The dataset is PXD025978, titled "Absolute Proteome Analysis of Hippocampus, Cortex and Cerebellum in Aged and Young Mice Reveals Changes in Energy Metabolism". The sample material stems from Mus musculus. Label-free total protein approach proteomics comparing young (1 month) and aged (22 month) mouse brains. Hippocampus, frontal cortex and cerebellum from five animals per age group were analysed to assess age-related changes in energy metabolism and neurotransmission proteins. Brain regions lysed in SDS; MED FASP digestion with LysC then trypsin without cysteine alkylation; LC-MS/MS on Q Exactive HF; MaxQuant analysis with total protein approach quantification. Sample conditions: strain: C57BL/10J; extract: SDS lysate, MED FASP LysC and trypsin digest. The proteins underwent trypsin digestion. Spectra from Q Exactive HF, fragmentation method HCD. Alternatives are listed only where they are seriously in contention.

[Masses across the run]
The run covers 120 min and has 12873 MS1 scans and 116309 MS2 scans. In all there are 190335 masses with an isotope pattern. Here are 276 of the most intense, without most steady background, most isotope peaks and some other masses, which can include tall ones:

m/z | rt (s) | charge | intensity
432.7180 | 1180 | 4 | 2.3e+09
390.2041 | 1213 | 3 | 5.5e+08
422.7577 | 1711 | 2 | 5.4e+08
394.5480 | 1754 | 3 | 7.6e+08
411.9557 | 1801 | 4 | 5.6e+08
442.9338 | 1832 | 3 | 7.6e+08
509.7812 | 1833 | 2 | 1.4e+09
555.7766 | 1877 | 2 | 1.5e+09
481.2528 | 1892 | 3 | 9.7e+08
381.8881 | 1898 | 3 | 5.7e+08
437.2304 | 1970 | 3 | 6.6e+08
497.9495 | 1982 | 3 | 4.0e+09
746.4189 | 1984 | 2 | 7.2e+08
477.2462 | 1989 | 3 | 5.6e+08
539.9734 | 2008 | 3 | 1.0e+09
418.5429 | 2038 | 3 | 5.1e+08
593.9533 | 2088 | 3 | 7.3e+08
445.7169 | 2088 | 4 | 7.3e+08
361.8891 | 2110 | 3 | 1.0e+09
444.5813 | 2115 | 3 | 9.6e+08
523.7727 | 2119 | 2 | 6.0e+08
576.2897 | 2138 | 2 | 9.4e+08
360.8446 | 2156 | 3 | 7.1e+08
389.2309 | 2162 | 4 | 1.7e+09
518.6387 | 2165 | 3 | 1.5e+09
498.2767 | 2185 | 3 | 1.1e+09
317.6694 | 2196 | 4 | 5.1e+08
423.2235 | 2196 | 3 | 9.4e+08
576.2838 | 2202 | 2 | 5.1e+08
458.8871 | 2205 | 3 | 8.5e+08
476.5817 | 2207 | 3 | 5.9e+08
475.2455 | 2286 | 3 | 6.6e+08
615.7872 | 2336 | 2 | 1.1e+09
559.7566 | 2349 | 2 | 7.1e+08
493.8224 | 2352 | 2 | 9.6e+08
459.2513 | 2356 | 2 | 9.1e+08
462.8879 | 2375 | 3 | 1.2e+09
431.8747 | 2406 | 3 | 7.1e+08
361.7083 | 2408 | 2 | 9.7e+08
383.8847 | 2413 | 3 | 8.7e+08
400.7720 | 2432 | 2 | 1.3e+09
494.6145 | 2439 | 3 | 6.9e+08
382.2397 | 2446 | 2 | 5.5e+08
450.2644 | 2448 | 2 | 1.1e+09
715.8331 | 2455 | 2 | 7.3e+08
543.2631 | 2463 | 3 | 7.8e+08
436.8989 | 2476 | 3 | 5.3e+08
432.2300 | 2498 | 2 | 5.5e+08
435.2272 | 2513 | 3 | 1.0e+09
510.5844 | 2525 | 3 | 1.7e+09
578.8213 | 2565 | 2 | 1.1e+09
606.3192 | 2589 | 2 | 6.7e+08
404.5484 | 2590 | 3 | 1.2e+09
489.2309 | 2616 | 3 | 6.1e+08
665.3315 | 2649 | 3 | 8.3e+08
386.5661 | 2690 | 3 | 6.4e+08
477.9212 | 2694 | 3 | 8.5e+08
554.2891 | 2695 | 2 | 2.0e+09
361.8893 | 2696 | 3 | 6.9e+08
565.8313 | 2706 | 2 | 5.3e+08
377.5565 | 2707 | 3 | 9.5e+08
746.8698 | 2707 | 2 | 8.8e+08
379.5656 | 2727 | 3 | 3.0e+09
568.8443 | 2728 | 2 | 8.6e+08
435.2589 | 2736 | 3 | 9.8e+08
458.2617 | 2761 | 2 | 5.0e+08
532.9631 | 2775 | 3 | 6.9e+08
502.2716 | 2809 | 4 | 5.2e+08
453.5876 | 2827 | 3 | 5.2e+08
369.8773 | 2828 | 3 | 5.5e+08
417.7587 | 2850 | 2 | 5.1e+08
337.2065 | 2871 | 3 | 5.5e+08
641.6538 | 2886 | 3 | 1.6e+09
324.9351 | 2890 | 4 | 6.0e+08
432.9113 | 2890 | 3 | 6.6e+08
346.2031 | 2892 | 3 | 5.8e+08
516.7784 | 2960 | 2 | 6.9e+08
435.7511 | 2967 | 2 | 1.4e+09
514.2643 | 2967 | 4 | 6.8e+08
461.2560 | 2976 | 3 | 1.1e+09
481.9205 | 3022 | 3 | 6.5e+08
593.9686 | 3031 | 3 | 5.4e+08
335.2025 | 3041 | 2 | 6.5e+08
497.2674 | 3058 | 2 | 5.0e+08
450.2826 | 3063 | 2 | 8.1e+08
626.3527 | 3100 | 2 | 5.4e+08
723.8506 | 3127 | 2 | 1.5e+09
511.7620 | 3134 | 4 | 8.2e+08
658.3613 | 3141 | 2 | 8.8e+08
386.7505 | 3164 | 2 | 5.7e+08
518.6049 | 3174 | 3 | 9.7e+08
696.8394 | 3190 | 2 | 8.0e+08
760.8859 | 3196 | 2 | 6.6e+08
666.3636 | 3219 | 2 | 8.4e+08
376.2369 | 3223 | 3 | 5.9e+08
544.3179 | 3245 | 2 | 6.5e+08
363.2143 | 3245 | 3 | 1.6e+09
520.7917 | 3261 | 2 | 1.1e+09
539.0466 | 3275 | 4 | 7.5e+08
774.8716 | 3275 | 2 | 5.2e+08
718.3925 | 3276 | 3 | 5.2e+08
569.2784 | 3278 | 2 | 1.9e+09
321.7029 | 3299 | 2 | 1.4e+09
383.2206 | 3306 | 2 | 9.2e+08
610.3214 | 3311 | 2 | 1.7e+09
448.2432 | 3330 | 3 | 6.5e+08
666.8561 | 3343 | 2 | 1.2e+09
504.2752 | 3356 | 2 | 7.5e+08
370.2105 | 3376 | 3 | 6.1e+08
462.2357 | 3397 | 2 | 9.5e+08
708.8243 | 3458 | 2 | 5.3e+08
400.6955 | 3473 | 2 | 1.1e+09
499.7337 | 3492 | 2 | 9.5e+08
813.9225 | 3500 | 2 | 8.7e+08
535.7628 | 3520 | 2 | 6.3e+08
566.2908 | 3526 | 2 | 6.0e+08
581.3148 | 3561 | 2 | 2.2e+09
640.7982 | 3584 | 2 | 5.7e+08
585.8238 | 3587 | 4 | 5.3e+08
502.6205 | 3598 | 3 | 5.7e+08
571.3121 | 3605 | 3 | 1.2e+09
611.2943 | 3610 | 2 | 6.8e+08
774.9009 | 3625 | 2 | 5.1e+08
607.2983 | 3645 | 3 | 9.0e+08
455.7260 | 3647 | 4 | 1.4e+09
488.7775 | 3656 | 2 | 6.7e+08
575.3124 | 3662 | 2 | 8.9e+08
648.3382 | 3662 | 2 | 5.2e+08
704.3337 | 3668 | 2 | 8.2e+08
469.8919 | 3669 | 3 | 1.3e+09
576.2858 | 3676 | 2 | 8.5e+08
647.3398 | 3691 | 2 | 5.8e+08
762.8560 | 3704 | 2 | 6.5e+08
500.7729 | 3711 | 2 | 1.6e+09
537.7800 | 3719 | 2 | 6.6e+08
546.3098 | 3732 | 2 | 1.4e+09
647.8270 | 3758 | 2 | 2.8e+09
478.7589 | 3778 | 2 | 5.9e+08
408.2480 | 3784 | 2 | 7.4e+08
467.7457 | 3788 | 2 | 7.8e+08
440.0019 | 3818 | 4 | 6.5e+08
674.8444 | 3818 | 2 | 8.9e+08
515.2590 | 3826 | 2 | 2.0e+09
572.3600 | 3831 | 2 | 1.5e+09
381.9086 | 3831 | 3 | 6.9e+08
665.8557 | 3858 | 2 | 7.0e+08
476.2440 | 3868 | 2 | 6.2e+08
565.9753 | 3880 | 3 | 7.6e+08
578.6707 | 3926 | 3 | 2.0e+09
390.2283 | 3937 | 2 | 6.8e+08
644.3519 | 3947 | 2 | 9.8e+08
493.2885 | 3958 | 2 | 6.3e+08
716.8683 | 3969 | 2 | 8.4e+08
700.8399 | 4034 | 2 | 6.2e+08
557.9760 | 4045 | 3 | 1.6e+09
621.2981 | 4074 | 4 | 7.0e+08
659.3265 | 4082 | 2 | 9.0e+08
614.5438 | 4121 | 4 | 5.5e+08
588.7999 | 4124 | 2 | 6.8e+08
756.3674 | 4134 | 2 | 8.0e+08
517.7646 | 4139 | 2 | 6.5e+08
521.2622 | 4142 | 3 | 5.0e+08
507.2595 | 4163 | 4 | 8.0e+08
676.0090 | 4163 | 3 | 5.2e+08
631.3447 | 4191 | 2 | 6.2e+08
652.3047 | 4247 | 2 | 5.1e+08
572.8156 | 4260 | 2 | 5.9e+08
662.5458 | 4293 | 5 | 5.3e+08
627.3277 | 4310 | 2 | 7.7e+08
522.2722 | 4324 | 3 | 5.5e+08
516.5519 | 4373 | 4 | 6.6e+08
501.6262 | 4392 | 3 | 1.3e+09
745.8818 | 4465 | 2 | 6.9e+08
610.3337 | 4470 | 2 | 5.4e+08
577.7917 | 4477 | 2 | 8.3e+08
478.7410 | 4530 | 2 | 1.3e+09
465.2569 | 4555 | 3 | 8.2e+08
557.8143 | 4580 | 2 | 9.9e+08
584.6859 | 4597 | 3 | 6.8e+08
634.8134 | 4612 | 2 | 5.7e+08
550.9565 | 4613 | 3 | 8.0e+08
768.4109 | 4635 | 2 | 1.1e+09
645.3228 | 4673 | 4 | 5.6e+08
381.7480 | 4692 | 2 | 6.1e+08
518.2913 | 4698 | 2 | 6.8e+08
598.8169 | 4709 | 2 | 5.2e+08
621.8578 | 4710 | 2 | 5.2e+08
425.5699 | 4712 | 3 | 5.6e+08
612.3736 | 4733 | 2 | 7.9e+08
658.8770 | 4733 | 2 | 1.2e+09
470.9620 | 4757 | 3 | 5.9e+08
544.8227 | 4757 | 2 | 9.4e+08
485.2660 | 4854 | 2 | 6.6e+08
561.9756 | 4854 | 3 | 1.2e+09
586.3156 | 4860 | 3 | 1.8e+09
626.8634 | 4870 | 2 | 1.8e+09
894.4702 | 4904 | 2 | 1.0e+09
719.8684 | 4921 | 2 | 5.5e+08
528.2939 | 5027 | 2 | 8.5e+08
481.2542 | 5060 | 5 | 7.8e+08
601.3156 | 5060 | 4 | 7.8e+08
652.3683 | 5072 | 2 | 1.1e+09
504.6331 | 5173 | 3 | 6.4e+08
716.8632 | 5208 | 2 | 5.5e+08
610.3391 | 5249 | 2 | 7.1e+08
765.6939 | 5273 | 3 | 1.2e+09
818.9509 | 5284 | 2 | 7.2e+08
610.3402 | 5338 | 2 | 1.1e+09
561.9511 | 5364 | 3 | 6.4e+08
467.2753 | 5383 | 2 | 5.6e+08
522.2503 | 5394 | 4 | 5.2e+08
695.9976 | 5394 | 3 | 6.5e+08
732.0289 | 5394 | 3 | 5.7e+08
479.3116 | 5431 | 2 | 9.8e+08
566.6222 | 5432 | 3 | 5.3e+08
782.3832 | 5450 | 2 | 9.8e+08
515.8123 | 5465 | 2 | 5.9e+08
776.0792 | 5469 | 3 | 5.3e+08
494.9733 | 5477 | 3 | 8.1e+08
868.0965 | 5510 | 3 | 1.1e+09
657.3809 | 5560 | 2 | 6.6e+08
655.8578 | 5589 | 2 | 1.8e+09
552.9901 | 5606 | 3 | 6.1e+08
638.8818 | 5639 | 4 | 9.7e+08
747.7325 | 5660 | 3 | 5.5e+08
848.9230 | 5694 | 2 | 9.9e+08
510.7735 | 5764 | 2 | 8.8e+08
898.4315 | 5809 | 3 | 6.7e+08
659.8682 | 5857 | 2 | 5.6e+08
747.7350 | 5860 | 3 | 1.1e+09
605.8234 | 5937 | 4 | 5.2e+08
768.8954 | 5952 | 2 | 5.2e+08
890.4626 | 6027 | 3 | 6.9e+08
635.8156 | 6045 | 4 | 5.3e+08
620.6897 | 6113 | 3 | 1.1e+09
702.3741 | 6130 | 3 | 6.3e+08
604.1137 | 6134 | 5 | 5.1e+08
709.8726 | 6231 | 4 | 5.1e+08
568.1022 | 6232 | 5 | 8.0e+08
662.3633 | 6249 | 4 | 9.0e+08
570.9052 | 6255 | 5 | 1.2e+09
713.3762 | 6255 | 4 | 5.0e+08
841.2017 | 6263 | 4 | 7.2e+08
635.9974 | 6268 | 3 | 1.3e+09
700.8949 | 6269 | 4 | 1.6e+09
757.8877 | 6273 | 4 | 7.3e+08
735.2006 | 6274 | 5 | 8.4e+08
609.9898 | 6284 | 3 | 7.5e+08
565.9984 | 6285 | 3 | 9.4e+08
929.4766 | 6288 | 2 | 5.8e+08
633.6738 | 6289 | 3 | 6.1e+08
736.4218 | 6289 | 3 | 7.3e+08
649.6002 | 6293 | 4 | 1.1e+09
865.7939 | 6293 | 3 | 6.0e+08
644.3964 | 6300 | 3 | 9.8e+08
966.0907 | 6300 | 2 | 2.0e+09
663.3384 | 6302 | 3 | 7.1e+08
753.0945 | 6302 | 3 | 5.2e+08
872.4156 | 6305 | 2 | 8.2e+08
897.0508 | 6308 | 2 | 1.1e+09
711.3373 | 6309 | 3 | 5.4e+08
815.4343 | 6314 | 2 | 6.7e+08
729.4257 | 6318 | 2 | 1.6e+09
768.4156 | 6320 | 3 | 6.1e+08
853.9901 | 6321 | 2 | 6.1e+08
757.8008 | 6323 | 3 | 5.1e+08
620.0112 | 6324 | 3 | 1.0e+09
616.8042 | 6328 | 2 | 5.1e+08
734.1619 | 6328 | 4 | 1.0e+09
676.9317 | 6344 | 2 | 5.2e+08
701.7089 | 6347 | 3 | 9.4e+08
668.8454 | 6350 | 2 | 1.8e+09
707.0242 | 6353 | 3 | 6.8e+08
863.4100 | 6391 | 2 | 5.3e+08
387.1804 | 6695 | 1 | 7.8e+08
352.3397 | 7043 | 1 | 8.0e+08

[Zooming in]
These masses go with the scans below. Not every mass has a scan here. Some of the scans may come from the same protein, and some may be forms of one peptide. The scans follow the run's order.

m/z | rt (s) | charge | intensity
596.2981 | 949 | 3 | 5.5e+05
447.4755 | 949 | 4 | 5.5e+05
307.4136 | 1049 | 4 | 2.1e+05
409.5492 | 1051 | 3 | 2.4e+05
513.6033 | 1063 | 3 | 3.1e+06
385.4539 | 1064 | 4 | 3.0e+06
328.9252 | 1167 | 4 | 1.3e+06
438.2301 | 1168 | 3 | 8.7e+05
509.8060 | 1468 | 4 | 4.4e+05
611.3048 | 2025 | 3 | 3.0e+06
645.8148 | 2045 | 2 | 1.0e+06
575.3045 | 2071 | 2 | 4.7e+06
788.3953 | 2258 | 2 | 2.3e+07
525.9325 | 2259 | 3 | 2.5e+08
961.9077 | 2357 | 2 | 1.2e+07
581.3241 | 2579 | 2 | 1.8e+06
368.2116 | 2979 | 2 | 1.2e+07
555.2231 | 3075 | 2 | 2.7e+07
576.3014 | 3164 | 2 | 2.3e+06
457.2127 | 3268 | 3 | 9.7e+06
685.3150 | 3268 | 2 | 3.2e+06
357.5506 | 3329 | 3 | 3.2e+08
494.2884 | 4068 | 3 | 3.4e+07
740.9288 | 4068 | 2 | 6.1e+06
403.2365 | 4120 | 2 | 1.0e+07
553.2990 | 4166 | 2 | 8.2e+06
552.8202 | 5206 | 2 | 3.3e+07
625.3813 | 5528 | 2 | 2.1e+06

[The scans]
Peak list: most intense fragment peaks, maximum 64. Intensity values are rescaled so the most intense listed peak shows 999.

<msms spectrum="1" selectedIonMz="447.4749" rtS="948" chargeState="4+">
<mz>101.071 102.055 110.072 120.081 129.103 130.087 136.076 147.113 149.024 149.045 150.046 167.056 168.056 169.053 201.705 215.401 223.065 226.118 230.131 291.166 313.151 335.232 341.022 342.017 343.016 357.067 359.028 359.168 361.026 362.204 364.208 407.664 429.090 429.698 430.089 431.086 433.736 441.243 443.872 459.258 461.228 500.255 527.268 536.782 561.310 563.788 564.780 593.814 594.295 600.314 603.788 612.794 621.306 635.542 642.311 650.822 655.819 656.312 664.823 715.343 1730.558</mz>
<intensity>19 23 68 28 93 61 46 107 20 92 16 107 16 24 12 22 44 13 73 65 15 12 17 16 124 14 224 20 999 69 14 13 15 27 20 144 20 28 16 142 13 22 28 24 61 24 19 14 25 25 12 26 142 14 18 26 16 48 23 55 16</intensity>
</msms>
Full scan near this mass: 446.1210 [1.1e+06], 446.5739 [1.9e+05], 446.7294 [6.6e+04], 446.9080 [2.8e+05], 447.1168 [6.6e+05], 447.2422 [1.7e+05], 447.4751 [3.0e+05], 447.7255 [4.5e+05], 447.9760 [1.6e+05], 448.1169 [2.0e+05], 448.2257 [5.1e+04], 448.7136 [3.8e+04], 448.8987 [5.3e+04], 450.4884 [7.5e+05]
Proposed sequence: DSRLQDQRQNSPAGSK 0.99
What each peak is: 101.071 Q immonium, 129.103 y1-H2O, 130.087 y1-NH3, 147.113 y1, 226.118 PAG internal, 230.131 y5++, 291.166 y3, 313.151 SPAG internal, 359.168 b3, 362.204 y4, 441.243 y5-H2O, 459.258 y5, 500.255 b8++, 527.268 QRQN internal, 536.782 y10++, 594.295 y11++, 600.314 b5, 612.794 b10-NH3++, 621.306 b10++, 655.819 b11-H2O++, 656.312 b11-NH3++, 664.823 b11++, 715.343 b6

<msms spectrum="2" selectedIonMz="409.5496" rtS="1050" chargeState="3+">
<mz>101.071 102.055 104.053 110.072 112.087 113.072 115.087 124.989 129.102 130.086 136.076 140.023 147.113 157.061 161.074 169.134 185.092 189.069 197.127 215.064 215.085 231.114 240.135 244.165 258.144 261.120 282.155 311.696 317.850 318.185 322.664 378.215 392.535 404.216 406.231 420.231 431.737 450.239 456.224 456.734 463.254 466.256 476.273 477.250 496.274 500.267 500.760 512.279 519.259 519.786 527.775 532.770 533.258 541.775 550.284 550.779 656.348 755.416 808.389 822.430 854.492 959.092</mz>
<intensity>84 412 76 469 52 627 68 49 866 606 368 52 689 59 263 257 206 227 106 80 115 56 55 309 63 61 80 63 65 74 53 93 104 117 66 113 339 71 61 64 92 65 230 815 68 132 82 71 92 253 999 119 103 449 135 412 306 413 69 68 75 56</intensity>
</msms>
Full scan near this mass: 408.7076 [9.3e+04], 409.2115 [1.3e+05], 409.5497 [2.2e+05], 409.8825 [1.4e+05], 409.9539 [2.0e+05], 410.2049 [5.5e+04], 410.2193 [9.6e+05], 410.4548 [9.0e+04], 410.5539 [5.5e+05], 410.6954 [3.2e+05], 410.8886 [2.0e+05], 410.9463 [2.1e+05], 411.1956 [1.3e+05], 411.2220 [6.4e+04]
Proposed sequence: GMSPVVSEHRK 0.99
What each peak is: 102.055 E immonium, 104.053 M immonium, 110.072 H immonium, 112.087 R-NH3 immonium, 129.102 y1-H2O, 130.086 y1-NH3, 147.113 y1, 161.074 a2, 189.069 b2, 317.850 y8+++, 318.185 y8+++ isotope, 378.215 y6++, 476.273 y8++, 519.786 y9++, 656.348 y5, 755.416 y6, 854.492 y7

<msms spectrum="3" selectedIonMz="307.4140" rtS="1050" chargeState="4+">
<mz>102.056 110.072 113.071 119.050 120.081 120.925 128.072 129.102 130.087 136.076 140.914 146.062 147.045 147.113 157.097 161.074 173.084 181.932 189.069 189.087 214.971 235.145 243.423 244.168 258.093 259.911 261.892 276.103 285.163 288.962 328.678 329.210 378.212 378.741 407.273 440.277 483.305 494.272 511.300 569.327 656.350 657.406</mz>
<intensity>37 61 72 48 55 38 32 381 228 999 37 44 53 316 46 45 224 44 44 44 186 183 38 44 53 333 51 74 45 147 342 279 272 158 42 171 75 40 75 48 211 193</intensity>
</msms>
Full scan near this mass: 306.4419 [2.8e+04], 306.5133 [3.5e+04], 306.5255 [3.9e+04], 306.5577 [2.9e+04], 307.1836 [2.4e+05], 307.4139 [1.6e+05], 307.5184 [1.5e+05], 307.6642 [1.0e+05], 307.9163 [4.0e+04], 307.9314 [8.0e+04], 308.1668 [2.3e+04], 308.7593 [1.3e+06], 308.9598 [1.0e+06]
Same neutral mass as scan 2, at another charge and at about the same time. The peaks in common include scan 2's b2, y1, y5 and y6++.
Proposed sequence: GMSPVVSEHRK 0.99
What each peak is: 102.056 E immonium, 110.072 H immonium, 129.102 y1-H2O, 130.087 y1-NH3, 147.113 y1, 161.074 a2, 189.069 b2, 258.093 b3-H2O, 276.103 b3, 285.163 y4++, 328.678 y5++, 378.212 y6++, 440.277 y3, 569.327 y4, 656.350 y5

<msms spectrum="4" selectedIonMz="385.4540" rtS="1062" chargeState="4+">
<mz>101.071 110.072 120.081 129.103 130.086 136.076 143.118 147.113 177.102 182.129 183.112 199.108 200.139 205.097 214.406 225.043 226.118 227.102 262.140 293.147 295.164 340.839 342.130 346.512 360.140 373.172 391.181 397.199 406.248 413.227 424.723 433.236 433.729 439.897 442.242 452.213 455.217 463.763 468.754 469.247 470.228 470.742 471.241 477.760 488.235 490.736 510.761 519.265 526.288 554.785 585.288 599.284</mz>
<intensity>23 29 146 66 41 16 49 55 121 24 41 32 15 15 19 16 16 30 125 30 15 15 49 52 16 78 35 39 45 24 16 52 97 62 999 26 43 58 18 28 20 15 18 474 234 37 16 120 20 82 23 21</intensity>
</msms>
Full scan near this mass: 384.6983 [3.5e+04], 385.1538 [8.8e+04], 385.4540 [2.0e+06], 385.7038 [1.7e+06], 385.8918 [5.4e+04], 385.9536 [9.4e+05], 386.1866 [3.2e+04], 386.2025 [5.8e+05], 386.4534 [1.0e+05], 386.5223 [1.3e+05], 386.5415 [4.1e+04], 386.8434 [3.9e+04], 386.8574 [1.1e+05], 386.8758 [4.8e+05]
Proposed sequence: QRVVREDAPPEDK 0.99
What each peak is: 101.071 a1, 129.103 y1-H2O, 130.086 y1-NH3, 147.113 y1, 199.108 PE-CO internal, 227.102 PE internal, 262.140 y2, 293.147 y5++, 295.164 b7+++, 342.130 PED internal, 373.172 y3-H2O, 391.181 y3, 433.236 b7-H2O++, 433.729 b7-NH3++, 442.242 b7++, 468.754 b8-H2O++, 469.247 b8-NH3++, 470.228 y4-H2O, 477.760 b8++, 488.235 y4, 526.288 b9++, 585.288 y5

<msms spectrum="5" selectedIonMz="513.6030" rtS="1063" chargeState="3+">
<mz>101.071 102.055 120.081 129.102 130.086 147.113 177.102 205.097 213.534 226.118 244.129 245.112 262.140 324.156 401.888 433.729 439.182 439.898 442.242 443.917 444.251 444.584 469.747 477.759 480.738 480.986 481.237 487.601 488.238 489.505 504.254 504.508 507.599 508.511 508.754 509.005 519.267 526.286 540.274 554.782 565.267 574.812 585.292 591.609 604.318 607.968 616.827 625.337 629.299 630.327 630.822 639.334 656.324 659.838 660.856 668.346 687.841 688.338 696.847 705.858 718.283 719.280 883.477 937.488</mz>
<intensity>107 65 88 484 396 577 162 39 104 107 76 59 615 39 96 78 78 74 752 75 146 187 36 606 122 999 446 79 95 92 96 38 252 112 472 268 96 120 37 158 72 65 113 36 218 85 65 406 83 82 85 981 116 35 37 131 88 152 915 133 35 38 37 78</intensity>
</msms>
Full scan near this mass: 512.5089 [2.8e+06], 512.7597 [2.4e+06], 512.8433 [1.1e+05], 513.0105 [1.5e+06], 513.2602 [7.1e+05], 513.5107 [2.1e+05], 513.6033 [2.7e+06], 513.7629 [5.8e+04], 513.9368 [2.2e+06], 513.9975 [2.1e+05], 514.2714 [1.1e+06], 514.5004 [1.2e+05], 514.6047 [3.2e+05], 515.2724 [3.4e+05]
Same neutral mass as scan 4, at another charge and at about the same time. The peaks in common include that scan's b7++, b8++, b9++, y1, y2, y4 and y5.
Proposed sequence: QRVVREDAPPEDK 0.99
What each peak is: 101.071 a1, 102.055 E immonium, 129.102 y1-H2O, 130.086 y1-NH3, 147.113 y1, 244.129 y2-H2O, 245.112 y2-NH3, 262.140 y2, 324.156 PPE internal, 433.729 b7-NH3++, 439.182 PPED internal, 442.242 b7++, 477.759 b8++, 488.238 y4, 507.599 precursor-H2O+++, 526.286 b9++, 574.812 b10++, 585.292 y5, 630.327 b11-H2O++, 630.822 b11-NH3++, 639.334 b11++, 656.324 y6, 687.841 b12-H2O++, 688.338 b12-NH3++, 696.847 b12++, 883.477 b7, 937.488 b8-NH3

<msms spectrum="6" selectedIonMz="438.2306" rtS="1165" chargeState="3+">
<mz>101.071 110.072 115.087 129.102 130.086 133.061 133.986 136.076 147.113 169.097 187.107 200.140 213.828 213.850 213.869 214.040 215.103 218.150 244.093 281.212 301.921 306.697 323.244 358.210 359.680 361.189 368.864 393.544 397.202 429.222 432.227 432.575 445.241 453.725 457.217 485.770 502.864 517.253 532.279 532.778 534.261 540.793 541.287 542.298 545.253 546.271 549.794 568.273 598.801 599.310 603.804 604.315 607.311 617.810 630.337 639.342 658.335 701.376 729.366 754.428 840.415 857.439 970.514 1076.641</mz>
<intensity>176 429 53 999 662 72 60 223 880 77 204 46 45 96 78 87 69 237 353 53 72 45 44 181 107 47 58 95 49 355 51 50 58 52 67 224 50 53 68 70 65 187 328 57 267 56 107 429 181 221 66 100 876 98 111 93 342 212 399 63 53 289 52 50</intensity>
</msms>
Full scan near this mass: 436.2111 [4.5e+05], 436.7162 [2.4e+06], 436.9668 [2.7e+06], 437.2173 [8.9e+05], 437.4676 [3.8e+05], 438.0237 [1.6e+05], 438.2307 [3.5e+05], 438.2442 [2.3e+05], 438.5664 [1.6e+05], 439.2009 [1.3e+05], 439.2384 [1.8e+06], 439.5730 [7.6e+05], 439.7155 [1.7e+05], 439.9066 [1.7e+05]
Proposed sequence: VDQICHRNSIK 0.99
What each peak is: 101.071 Q immonium, 110.072 H immonium, 129.102 y1-H2O, 130.086 y1-NH3, 147.113 y1, 187.107 a2, 215.103 b2, 244.093 DQ internal, 429.222 y7++, 432.227 precursor-H2O+++, 485.770 y8++, 540.793 y9-H2O++, 541.287 y9-NH3++, 549.794 y9++, 598.801 y10-NH3++, 607.311 y10++, 754.428 y6, 840.415 y7-NH3, 857.439 y7, 970.514 y8

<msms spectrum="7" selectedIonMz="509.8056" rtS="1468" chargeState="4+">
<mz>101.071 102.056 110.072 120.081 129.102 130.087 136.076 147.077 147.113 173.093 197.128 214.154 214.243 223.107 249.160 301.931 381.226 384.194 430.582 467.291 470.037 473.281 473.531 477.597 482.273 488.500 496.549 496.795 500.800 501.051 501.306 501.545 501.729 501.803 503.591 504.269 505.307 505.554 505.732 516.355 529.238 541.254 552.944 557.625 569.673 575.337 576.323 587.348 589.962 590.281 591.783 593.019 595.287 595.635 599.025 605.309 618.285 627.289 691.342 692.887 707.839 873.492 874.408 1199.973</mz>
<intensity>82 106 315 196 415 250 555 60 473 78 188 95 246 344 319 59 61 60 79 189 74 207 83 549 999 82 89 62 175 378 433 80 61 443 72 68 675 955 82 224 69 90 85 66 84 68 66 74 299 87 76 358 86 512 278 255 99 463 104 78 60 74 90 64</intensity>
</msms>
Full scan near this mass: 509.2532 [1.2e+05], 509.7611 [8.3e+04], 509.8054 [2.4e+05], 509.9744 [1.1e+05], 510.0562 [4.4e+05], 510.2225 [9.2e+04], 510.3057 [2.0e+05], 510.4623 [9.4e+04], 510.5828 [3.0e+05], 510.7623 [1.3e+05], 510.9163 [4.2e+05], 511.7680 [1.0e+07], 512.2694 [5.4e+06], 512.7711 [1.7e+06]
Proposed sequence: unidentified

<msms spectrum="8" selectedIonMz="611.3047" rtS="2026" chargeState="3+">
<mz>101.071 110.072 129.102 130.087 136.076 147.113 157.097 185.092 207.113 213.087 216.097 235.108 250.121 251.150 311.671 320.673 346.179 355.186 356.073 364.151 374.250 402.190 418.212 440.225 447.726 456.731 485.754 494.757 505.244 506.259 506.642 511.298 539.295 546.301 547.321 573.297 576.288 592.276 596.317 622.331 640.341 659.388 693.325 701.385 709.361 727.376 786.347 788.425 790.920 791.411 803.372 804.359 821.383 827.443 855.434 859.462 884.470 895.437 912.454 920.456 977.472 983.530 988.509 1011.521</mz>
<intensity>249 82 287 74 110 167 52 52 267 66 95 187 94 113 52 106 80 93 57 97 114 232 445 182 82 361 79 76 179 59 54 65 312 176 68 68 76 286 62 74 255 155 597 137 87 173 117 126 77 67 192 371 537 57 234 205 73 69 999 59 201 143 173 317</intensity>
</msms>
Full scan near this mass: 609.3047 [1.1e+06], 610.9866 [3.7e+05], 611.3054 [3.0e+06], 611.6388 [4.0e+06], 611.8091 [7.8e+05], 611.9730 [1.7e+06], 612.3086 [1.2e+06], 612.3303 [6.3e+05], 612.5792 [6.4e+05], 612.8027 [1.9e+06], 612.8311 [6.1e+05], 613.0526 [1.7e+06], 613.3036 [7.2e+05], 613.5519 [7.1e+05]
Proposed sequence: RGPEVTSQGVQTSSPACK 0.99
What each peak is: 101.071 Q immonium, 129.102 y1-H2O, 130.087 y1-NH3, 147.113 y1, 157.097 GV internal, 185.092 SP internal, 216.097 SQ internal, 250.121 y2, 311.671 b6-H2O++, 320.673 b6++, 355.186 b7-H2O++, 402.190 y8-H2O++, 418.212 y4, 440.225 b4, 447.726 b9-H2O++, 456.731 b9++, 505.244 y5, 511.298 a5, 539.295 b5, 592.276 y6, 622.331 b6-H2O, 640.341 b6, 693.325 y7, 709.361 b7-H2O, 727.376 b7, 803.372 y8-H2O, 804.359 y8-NH3, 821.383 y8, 827.443 a8, 855.434 b8, 912.454 b9, 920.456 y9, 977.472 y10, 983.530 a10, 1011.521 b10

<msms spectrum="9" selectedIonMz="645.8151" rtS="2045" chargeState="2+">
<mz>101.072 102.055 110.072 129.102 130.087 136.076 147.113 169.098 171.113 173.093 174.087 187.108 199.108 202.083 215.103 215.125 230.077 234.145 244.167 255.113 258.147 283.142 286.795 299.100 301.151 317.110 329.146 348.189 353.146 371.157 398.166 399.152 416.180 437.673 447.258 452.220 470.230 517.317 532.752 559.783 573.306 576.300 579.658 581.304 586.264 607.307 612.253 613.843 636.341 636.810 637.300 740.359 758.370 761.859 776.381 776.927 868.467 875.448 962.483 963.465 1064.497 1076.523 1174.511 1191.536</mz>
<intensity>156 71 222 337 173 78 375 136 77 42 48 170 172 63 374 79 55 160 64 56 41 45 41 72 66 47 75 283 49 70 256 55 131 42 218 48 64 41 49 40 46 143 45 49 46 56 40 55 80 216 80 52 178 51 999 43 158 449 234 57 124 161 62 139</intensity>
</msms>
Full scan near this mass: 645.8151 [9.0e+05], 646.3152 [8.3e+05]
Proposed sequence: VDNSVEAEVNSK 0.99
What each peak is: 102.055 E immonium, 129.102 y1-H2O, 130.087 y1-NH3, 147.113 y1, 174.087 NS-CO internal, 187.108 a2, 202.083 NS internal, 215.103 b2, 230.077 DN internal, 234.145 y2, 299.100 DNS-H2O internal, 301.151 a3, 317.110 DNS internal, 329.146 b3, 348.189 y3, 398.166 b4-H2O, 399.152 b4-NH3, 416.180 b4, 447.258 y4, 576.300 y5, 636.810 precursor-H2O++, 637.300 precursor-NH3++, 758.370 y7-H2O, 776.381 y7, 875.448 y8, 962.483 y9, 1076.523 y10

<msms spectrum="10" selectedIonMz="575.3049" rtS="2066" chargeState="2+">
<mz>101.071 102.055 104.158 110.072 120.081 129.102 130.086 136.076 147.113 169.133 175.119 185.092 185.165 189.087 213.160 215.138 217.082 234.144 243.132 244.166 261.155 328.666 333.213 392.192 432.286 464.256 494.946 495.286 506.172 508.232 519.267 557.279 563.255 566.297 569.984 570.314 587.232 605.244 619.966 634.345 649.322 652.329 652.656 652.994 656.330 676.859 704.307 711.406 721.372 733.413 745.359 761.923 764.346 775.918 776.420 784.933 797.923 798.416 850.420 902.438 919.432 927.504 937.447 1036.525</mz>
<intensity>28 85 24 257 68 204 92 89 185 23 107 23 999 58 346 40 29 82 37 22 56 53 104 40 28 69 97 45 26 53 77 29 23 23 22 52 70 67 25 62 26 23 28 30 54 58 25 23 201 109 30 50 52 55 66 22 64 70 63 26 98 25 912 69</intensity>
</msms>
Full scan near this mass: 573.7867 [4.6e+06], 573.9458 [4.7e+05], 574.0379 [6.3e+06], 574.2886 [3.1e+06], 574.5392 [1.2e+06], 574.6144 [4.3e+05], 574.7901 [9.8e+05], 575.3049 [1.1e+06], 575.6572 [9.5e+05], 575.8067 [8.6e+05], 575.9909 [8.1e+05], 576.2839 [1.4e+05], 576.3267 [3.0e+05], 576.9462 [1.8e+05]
Proposed sequence: LVSESSDVVSK 0.99
What each peak is: 102.055 E immonium, 129.102 y1-H2O, 130.086 y1-NH3, 147.113 y1, 185.165 a2, 189.087 SE-CO internal, 213.160 b2, 217.082 SE internal, 234.144 y2, 333.213 y3, 432.286 y4, 566.297 precursor-H2O++, 634.345 y6, 721.372 y7, 850.420 y8, 919.432 y9-H2O, 937.447 y9, 1036.525 y10

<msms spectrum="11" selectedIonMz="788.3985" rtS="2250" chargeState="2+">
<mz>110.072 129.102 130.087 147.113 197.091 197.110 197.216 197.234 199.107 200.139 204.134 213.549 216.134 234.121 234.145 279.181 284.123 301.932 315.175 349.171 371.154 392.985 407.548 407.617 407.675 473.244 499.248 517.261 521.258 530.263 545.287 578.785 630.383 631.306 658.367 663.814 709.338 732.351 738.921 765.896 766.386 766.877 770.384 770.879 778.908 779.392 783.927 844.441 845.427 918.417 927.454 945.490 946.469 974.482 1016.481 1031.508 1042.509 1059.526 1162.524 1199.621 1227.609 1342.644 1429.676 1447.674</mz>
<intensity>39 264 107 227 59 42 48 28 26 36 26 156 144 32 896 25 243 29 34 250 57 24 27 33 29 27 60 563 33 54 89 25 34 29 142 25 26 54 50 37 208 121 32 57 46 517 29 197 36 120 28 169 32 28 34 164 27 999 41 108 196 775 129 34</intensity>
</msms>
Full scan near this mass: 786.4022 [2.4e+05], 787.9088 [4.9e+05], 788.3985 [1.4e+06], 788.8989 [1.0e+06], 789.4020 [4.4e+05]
Proposed sequence: TGRVMLGETNPADSK 0.99
What each peak is: 129.102 y1-H2O, 130.087 y1-NH3, 147.113 y1, 216.134 y2-H2O, 234.145 y2, 284.123 PAD internal, 315.175 b3, 349.171 y3, 371.154 PADS internal, 473.244 b9++, 499.248 y5-H2O, 517.261 y5, 521.258 b10-H2O++, 530.263 b10++, 545.287 b5, 578.785 b11++, 631.306 y6, 658.367 b6, 732.351 y7, 779.392 precursor-H2O++, 844.441 b8, 918.417 y9, 945.490 b9, 1031.508 y10, 1042.509 b10-NH3, 1059.526 b10, 1162.524 y11, 1199.621 a12, 1227.609 b12, 1342.644 b13, 1429.676 b14

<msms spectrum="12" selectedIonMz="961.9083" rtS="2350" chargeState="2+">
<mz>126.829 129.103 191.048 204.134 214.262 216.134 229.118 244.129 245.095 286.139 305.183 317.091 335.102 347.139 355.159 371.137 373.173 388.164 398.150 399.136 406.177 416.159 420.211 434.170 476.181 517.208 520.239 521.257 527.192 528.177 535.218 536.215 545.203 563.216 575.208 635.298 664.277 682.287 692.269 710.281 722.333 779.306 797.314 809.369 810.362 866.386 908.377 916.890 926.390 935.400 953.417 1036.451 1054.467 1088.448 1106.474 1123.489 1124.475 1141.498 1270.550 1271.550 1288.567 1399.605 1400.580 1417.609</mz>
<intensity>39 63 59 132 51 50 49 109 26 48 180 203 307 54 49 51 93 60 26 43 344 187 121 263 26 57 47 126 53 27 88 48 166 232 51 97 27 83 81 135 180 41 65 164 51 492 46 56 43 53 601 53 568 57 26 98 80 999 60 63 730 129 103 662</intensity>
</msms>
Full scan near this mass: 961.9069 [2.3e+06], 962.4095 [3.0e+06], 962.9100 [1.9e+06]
Proposed sequence: QEFYNISSSDSEDESGK selected as M+1 0.30
What each peak is: 129.103 y1-H2O, 204.134 y2, 420.211 y4, 664.277 y6, 682.287 b5

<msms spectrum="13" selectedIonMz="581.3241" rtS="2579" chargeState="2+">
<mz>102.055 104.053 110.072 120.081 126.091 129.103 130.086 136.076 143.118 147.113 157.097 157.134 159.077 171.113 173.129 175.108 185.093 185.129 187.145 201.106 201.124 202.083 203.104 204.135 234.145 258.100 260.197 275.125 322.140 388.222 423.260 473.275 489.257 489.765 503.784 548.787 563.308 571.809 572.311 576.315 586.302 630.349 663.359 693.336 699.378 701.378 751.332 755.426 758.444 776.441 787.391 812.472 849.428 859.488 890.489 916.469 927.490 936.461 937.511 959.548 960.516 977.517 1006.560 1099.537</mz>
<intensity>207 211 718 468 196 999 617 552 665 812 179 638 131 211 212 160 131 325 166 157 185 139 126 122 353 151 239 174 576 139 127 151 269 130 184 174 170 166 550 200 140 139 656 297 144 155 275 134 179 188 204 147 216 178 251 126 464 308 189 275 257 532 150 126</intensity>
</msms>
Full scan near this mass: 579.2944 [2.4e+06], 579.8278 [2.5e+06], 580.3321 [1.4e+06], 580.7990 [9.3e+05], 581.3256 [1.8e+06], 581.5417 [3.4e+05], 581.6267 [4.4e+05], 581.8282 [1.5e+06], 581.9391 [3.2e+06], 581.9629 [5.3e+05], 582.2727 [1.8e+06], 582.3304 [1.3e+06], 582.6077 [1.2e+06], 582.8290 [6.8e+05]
Proposed sequence: ALSNLSSRWK 0.95
What each peak is: 129.103 y1-H2O, 130.086 y1-NH3, 147.113 y1, 157.134 a2, 185.129 b2, 489.257 y8++, 663.359 y5, 776.441 y6, 890.489 y7, 977.517 y8

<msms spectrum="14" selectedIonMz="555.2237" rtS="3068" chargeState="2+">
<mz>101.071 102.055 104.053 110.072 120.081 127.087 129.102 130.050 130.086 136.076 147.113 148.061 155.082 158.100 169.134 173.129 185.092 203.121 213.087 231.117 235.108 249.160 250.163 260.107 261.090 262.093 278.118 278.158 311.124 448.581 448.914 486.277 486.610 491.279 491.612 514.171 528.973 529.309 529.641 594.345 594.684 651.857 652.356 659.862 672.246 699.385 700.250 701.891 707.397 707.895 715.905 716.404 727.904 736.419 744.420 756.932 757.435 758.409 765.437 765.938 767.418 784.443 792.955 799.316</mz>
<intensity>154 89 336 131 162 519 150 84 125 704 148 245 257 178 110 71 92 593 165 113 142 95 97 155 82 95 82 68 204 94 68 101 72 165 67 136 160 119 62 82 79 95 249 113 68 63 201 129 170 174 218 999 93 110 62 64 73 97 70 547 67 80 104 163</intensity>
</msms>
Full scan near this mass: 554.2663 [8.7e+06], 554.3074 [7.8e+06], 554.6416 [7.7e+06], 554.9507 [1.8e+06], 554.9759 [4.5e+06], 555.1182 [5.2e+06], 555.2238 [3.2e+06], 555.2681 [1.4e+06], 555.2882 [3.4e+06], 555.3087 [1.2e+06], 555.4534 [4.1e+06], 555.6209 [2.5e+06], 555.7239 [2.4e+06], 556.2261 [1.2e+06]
Proposed sequence: SCAHDWVYE 0.98
What each peak is: 102.055 E immonium, 110.072 H immonium, 130.050 y1-H2O, 136.076 Y immonium, 148.061 y1, 311.124 y2, 514.171 b5, 700.250 b6, 799.316 b7

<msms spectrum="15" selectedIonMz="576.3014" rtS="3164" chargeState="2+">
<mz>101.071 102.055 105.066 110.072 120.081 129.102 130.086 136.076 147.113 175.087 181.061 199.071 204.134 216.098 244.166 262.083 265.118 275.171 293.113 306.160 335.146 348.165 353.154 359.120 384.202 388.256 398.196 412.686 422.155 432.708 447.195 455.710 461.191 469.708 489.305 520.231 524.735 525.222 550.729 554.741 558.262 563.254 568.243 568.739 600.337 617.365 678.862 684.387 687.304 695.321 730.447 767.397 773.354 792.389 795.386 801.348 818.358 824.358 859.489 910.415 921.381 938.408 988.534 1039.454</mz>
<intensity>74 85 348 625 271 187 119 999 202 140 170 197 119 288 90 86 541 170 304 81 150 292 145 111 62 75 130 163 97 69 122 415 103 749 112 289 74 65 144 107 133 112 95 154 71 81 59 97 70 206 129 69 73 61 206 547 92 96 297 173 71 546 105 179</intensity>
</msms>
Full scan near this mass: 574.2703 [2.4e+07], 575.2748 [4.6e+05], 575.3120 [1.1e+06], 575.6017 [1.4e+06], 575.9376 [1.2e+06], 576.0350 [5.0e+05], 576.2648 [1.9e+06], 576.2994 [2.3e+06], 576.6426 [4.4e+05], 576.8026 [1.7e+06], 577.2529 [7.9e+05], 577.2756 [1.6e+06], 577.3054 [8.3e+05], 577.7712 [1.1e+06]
Proposed sequence: YEELQTLAGK 0.98
What each peak is: 101.071 Q immonium, 102.055 E immonium, 129.102 y1-H2O, 130.086 y1-NH3, 136.076 Y immonium, 147.113 y1, 204.134 y2, 265.118 a2, 275.171 y3, 293.113 b2, 388.256 y4, 422.155 b3, 489.305 y5, 600.337 y6-NH3, 617.365 y6, 730.447 y7, 859.489 y8, 988.534 y9

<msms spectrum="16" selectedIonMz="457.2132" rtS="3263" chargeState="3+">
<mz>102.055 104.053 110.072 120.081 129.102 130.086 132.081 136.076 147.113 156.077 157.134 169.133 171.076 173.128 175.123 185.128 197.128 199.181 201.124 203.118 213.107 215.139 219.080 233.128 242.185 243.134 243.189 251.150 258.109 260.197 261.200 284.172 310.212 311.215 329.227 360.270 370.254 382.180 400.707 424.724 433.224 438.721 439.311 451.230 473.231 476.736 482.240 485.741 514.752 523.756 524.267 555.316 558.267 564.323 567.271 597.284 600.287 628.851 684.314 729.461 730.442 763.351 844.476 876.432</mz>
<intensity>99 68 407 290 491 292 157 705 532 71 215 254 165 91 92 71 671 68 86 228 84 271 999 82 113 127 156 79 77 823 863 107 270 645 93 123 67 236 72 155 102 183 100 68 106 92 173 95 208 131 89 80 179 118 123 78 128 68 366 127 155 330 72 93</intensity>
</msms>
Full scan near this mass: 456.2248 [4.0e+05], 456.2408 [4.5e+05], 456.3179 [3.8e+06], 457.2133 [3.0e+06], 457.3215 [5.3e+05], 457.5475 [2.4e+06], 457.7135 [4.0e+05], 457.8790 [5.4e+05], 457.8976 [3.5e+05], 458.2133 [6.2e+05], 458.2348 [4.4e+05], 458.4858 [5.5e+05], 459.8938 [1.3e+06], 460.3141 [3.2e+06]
Proposed sequence: YPDHLHISTSPC 0.90
What each peak is: 110.072 H immonium, 136.076 Y immonium, 219.080 y2, 233.128 a2, 382.180 b6++, 438.721 b7++, 473.231 b8-H2O++, 482.240 b8++, 523.756 b9-H2O++, 567.271 b10-H2O++, 600.287 PDHLH internal, 763.351 b6, 876.432 b7

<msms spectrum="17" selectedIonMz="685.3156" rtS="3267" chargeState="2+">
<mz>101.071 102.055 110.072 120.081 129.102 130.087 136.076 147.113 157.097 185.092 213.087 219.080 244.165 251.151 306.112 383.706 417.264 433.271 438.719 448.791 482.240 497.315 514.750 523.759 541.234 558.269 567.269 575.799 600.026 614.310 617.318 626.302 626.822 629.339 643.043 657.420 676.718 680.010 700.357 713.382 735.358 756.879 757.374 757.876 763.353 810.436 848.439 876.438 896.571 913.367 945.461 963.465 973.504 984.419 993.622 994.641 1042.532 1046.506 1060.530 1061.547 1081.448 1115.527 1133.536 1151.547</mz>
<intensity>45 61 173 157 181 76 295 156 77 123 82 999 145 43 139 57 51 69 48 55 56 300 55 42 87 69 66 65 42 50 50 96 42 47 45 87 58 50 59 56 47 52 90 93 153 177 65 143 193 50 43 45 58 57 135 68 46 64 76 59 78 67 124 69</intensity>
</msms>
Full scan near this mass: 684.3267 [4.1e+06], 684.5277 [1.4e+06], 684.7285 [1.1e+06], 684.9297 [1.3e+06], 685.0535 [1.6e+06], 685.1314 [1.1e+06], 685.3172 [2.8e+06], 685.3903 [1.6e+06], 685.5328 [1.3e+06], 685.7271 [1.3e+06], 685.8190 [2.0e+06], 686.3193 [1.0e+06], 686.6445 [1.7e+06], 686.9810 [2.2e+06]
The same neutral mass as scan 16, at another charge and at about the same time. The peaks in common include that scan's b6, b7, b7++, b8++ and y2.
Proposed sequence: YPDHLHISTSPC 0.99
What each peak is: 110.072 H immonium, 136.076 Y immonium, 219.080 y2, 306.112 y3, 438.719 b7++, 482.240 b8++, 523.759 b9-H2O++, 567.269 b10-H2O++, 735.358 a6, 763.353 b6, 848.439 a7, 876.438 b7, 945.461 b8-H2O, 963.465 b8, 1046.506 b9-H2O, 1133.536 b10-H2O, 1151.547 b10
Apparently also in the isolation window: KLEEGGPVYSPPAQVVVRK (3+), giving 147.113 y1, 614.310 b6, 810.436 b8, 896.571 y8, 973.504 b9, 993.622 y9, 1060.530 b10

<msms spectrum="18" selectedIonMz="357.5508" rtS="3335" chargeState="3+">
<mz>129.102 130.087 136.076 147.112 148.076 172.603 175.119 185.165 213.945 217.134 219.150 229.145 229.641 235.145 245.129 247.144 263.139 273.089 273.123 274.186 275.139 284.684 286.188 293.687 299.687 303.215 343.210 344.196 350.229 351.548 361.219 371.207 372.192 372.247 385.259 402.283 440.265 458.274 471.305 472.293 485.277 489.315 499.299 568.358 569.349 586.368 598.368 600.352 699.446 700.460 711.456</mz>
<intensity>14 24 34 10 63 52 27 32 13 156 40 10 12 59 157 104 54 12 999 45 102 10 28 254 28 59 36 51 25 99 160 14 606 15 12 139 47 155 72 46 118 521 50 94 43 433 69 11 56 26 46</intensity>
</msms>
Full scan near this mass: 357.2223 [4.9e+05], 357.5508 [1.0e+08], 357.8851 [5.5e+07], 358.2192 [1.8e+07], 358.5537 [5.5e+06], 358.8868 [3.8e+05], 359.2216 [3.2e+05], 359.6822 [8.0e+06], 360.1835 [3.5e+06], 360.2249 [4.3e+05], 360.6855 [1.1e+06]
Proposed sequence: INKELANIR 0.45; EKARLGQLR 0.10
What each peak is (first sequence): 175.119 y1, 293.687 y5++, 299.687 b5++, 351.548 precursor-H2O+++, 372.192 NKE internal, 485.277 b4, 569.349 y5-NH3, 586.368 y5, 598.368 b5

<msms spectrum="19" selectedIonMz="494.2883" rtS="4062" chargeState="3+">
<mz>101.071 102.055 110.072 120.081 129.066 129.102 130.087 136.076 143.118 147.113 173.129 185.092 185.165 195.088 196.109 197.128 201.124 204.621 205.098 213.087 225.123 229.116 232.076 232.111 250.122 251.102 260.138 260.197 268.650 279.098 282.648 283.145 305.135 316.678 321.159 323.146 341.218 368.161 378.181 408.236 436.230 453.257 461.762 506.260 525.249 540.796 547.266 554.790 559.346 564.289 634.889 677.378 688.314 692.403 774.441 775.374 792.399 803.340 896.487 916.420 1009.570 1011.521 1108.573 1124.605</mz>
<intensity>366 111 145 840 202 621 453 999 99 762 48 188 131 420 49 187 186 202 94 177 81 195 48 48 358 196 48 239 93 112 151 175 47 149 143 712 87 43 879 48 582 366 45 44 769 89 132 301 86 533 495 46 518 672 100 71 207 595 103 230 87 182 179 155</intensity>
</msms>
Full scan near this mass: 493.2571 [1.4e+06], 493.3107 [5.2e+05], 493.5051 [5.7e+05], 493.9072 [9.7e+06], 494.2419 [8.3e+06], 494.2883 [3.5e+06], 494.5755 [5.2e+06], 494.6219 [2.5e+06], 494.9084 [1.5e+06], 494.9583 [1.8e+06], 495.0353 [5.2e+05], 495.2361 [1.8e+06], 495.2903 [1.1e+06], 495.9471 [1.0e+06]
Proposed sequence: PDGVQRGLVGEIIK 0.90
What each peak is: 101.071 Q immonium, 102.055 E immonium, 129.102 y1-H2O, 130.087 y1-NH3, 147.113 y1, 185.092 a2, 213.087 b2, 260.197 y2, 461.762 b9++, 554.790 b11++, 559.346 y5, 634.889 y12++, 692.403 y13++, 1108.573 b11

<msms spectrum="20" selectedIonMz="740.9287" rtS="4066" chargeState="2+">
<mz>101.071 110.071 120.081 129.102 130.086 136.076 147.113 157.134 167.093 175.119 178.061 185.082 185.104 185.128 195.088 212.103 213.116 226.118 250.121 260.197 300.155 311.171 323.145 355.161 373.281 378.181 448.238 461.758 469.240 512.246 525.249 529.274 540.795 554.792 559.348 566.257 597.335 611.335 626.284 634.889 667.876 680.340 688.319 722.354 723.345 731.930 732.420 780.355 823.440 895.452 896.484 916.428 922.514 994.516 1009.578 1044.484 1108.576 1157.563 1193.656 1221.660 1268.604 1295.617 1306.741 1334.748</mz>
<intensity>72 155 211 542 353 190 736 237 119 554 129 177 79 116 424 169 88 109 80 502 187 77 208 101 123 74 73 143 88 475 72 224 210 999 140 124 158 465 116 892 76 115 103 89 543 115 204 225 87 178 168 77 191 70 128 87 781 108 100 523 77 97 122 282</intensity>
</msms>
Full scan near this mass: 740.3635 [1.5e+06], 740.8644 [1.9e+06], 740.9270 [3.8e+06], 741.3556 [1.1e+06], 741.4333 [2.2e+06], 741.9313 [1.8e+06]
The same neutral mass as scan 19, in a different charge state and at about the same time. The peaks in common include that scan's b9++, b11, b11++, y1, y2, y5 and y12++.
Proposed sequence: PDGVQRGLVGEIIK 0.90
What each peak is: 101.071 Q immonium, 129.102 y1-H2O, 130.086 y1-NH3, 147.113 y1, 260.197 y2, 300.155 GEI internal, 373.281 y3, 461.758 b9++, 554.792 b11++, 559.348 y5, 611.335 b12++, 634.889 y12++, 667.876 b13++, 731.930 precursor-H2O++, 732.420 precursor-NH3++, 823.440 b8, 922.514 b9, 1108.576 b11, 1221.660 b12, 1306.741 a13, 1334.748 b13

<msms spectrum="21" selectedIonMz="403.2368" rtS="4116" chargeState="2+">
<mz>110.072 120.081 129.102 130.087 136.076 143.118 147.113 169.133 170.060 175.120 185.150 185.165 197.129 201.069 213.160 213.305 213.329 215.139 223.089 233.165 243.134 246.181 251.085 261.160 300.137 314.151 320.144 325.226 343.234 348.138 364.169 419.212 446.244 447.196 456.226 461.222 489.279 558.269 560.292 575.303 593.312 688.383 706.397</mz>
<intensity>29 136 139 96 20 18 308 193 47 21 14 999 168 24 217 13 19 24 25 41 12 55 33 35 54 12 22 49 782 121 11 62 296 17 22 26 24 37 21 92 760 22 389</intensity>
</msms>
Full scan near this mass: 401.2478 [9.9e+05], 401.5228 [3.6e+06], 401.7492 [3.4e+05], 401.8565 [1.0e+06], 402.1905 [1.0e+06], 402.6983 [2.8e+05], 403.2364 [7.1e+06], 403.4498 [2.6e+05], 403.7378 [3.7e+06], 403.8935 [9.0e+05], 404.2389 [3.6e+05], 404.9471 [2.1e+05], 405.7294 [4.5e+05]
Proposed sequence: VLFCPVK 0.99
What each peak is: 120.081 F immonium, 129.102 y1-H2O, 130.087 y1-NH3, 147.113 y1, 169.133 PV-CO internal, 185.165 a2, 197.129 PV internal, 201.069 CP internal, 213.160 b2, 223.089 FC-CO internal, 233.165 LF-CO internal, 246.181 y2, 251.085 FC internal, 261.160 LF internal, 300.137 CPV internal, 325.226 y3-H2O, 343.234 y3, 348.138 FCP internal, 364.169 LFC internal, 446.244 y4, 461.222 LFCP internal, 560.292 b5, 593.312 y5, 706.397 y6

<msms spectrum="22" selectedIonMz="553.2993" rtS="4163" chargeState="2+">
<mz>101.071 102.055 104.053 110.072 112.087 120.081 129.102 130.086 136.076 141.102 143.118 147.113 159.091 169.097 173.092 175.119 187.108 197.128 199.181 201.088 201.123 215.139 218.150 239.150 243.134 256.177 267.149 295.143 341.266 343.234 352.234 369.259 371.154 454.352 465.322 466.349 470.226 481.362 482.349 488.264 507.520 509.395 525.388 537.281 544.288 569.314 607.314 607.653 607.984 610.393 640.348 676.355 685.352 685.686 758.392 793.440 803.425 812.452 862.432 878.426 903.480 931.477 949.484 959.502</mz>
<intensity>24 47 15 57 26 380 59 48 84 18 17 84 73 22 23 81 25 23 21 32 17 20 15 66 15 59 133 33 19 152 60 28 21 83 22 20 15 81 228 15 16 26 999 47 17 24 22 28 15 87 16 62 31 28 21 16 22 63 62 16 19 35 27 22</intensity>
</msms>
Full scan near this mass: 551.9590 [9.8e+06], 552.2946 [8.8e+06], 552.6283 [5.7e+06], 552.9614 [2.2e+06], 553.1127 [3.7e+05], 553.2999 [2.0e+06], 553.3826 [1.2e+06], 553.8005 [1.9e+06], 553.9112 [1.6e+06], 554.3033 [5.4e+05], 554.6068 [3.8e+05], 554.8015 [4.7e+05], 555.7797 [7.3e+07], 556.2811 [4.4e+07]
Proposed sequence: (+42.01)-ALWRAYQR 0.90
What each peak is: 101.071 Q immonium, 112.087 R-NH3 immonium, 136.076 Y immonium, 159.091 W immonium, 175.119 y1, 488.264 y7-NH3++, 537.281 y4, 544.288 precursor-H2O++, 569.314 b4, 640.348 b5, 676.355 y5-NH3, 803.425 b6, 862.432 y6-NH3, 903.480 a7, 931.477 b7

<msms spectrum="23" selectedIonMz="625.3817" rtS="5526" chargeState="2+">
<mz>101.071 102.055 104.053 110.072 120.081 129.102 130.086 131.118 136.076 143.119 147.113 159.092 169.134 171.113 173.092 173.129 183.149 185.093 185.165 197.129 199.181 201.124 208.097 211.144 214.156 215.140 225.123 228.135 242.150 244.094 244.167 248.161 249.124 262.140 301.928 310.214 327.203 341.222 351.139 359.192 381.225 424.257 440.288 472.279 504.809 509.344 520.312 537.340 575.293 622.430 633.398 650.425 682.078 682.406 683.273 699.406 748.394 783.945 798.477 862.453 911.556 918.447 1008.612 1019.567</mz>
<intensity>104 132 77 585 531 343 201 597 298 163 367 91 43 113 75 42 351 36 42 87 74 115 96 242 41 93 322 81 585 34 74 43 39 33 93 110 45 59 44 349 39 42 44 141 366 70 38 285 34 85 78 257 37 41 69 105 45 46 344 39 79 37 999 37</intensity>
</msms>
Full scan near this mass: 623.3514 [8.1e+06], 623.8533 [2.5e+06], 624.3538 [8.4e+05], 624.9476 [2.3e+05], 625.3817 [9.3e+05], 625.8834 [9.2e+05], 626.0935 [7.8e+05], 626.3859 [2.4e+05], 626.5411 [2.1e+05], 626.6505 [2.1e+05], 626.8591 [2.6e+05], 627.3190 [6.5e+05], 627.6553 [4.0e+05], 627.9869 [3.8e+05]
Proposed sequence: LQPIVNLLPDK 0.99
What each peak is: 101.071 Q immonium, 129.102 y1-H2O, 130.086 y1-NH3, 147.113 y1, 214.156 a2, 225.123 b2-NH3, 242.150 b2, 262.140 y2, 310.214 PIV internal, 327.203 IVN internal, 359.192 y3, 424.257 PIVN internal, 440.288 IVNL internal, 472.279 y4, 504.809 y9++, 537.340 PIVNL internal, 650.425 PIVNLL internal, 699.406 y6, 798.477 y7, 911.556 y8, 1008.612 y9

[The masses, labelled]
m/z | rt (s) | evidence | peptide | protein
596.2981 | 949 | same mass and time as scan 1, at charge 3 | DSRLQDQRQNSPAGSK | Atxn2
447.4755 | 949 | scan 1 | DSRLQDQRQNSPAGSK | Atxn2
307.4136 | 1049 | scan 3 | GMSPVVSEHRK | Atxn2
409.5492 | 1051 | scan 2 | GMSPVVSEHRK | Atxn2
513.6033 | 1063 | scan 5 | QRVVREDAPPEDK | Cds2
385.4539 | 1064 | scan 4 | QRVVREDAPPEDK | Cds2
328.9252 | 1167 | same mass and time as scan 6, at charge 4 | VDQICHRNSIK | Sae1
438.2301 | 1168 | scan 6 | VDQICHRNSIK | Sae1
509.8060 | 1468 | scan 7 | unassigned | -
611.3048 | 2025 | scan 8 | RGPEVTSQGVQTSSPACK | Atxn2
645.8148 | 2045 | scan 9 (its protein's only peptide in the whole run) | VDNSVEAEVNSK | Gprasp1 (rests on one peptide)
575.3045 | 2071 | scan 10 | LVSESSDVVSK | Krt8 (or a close relative)
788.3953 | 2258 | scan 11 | TGRVMLGETNPADSK | Nme1nme2 (or a close relative)
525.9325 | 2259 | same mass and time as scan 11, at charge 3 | TGRVMLGETNPADSK | Nme1nme2 (or a close relative)
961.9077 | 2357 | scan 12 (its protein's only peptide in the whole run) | QEFYNISSSDSEDESGK selected as M+1 (only a guess) | Gprasp1, if the peptide is right (rests on one peptide)
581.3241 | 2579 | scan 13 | ALSNLSSRWK | Cds2
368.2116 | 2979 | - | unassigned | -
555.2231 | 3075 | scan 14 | SCAHDWVYE | Nme1nme2
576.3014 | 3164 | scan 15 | YEELQTLAGK | Krt8 (or a close relative)
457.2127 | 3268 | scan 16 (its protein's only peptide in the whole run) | YPDHLHISTSPC | Cacng7 (rests on one peptide)
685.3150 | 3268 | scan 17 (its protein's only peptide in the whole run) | YPDHLHISTSPC | Cacng7 (rests on one peptide)
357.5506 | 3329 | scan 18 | INKELANIR (only a guess) | -
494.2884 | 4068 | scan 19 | PDGVQRGLVGEIIK | Nme1nme2 (or a close relative)
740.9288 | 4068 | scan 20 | PDGVQRGLVGEIIK | Nme1nme2 (or a close relative)
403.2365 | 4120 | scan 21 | VLFCPVK | Sae1
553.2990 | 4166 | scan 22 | (+42.01)-ALWRAYQR | Mpv17
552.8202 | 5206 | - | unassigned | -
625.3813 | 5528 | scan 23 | LQPIVNLLPDK | Rmc1

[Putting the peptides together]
- Scans 1, 2, 3 and 8: 3 peptides of Ataxin-2 (Atxn2, O70305). These scans cover residues 717-732, 751-761 and 847-864 of its 1285 residues.
- Scans 4, 5 and 13: 2 peptides of Phosphatidate cytidylyltransferase 2 (Cds2, Q99L43). These scans cover residues 6-18 and 57-66 of its 444 residues.
- Scans 6 and 21: 2 peptides of SUMO-activating enzyme subunit 1 (Sae1, Q9R1T2). These scans cover residues 146-156 and 215-221 of its 350 residues.
- Scans 10 and 15: 2 peptides of Keratin, type II cytoskeletal 8 (Krt8, P11679). These scans cover residues 292-301 and 480-490 of its 490 residues.
- Scans 11, 14, 19 and 20: 3 peptides of Nucleoside diphosphate kinase (Nme1nme2, E9PZF0). These scans cover residues 13-26, 86-100 and 259-267 of its 267 residues. 2 of the peptides could also come from a close relative.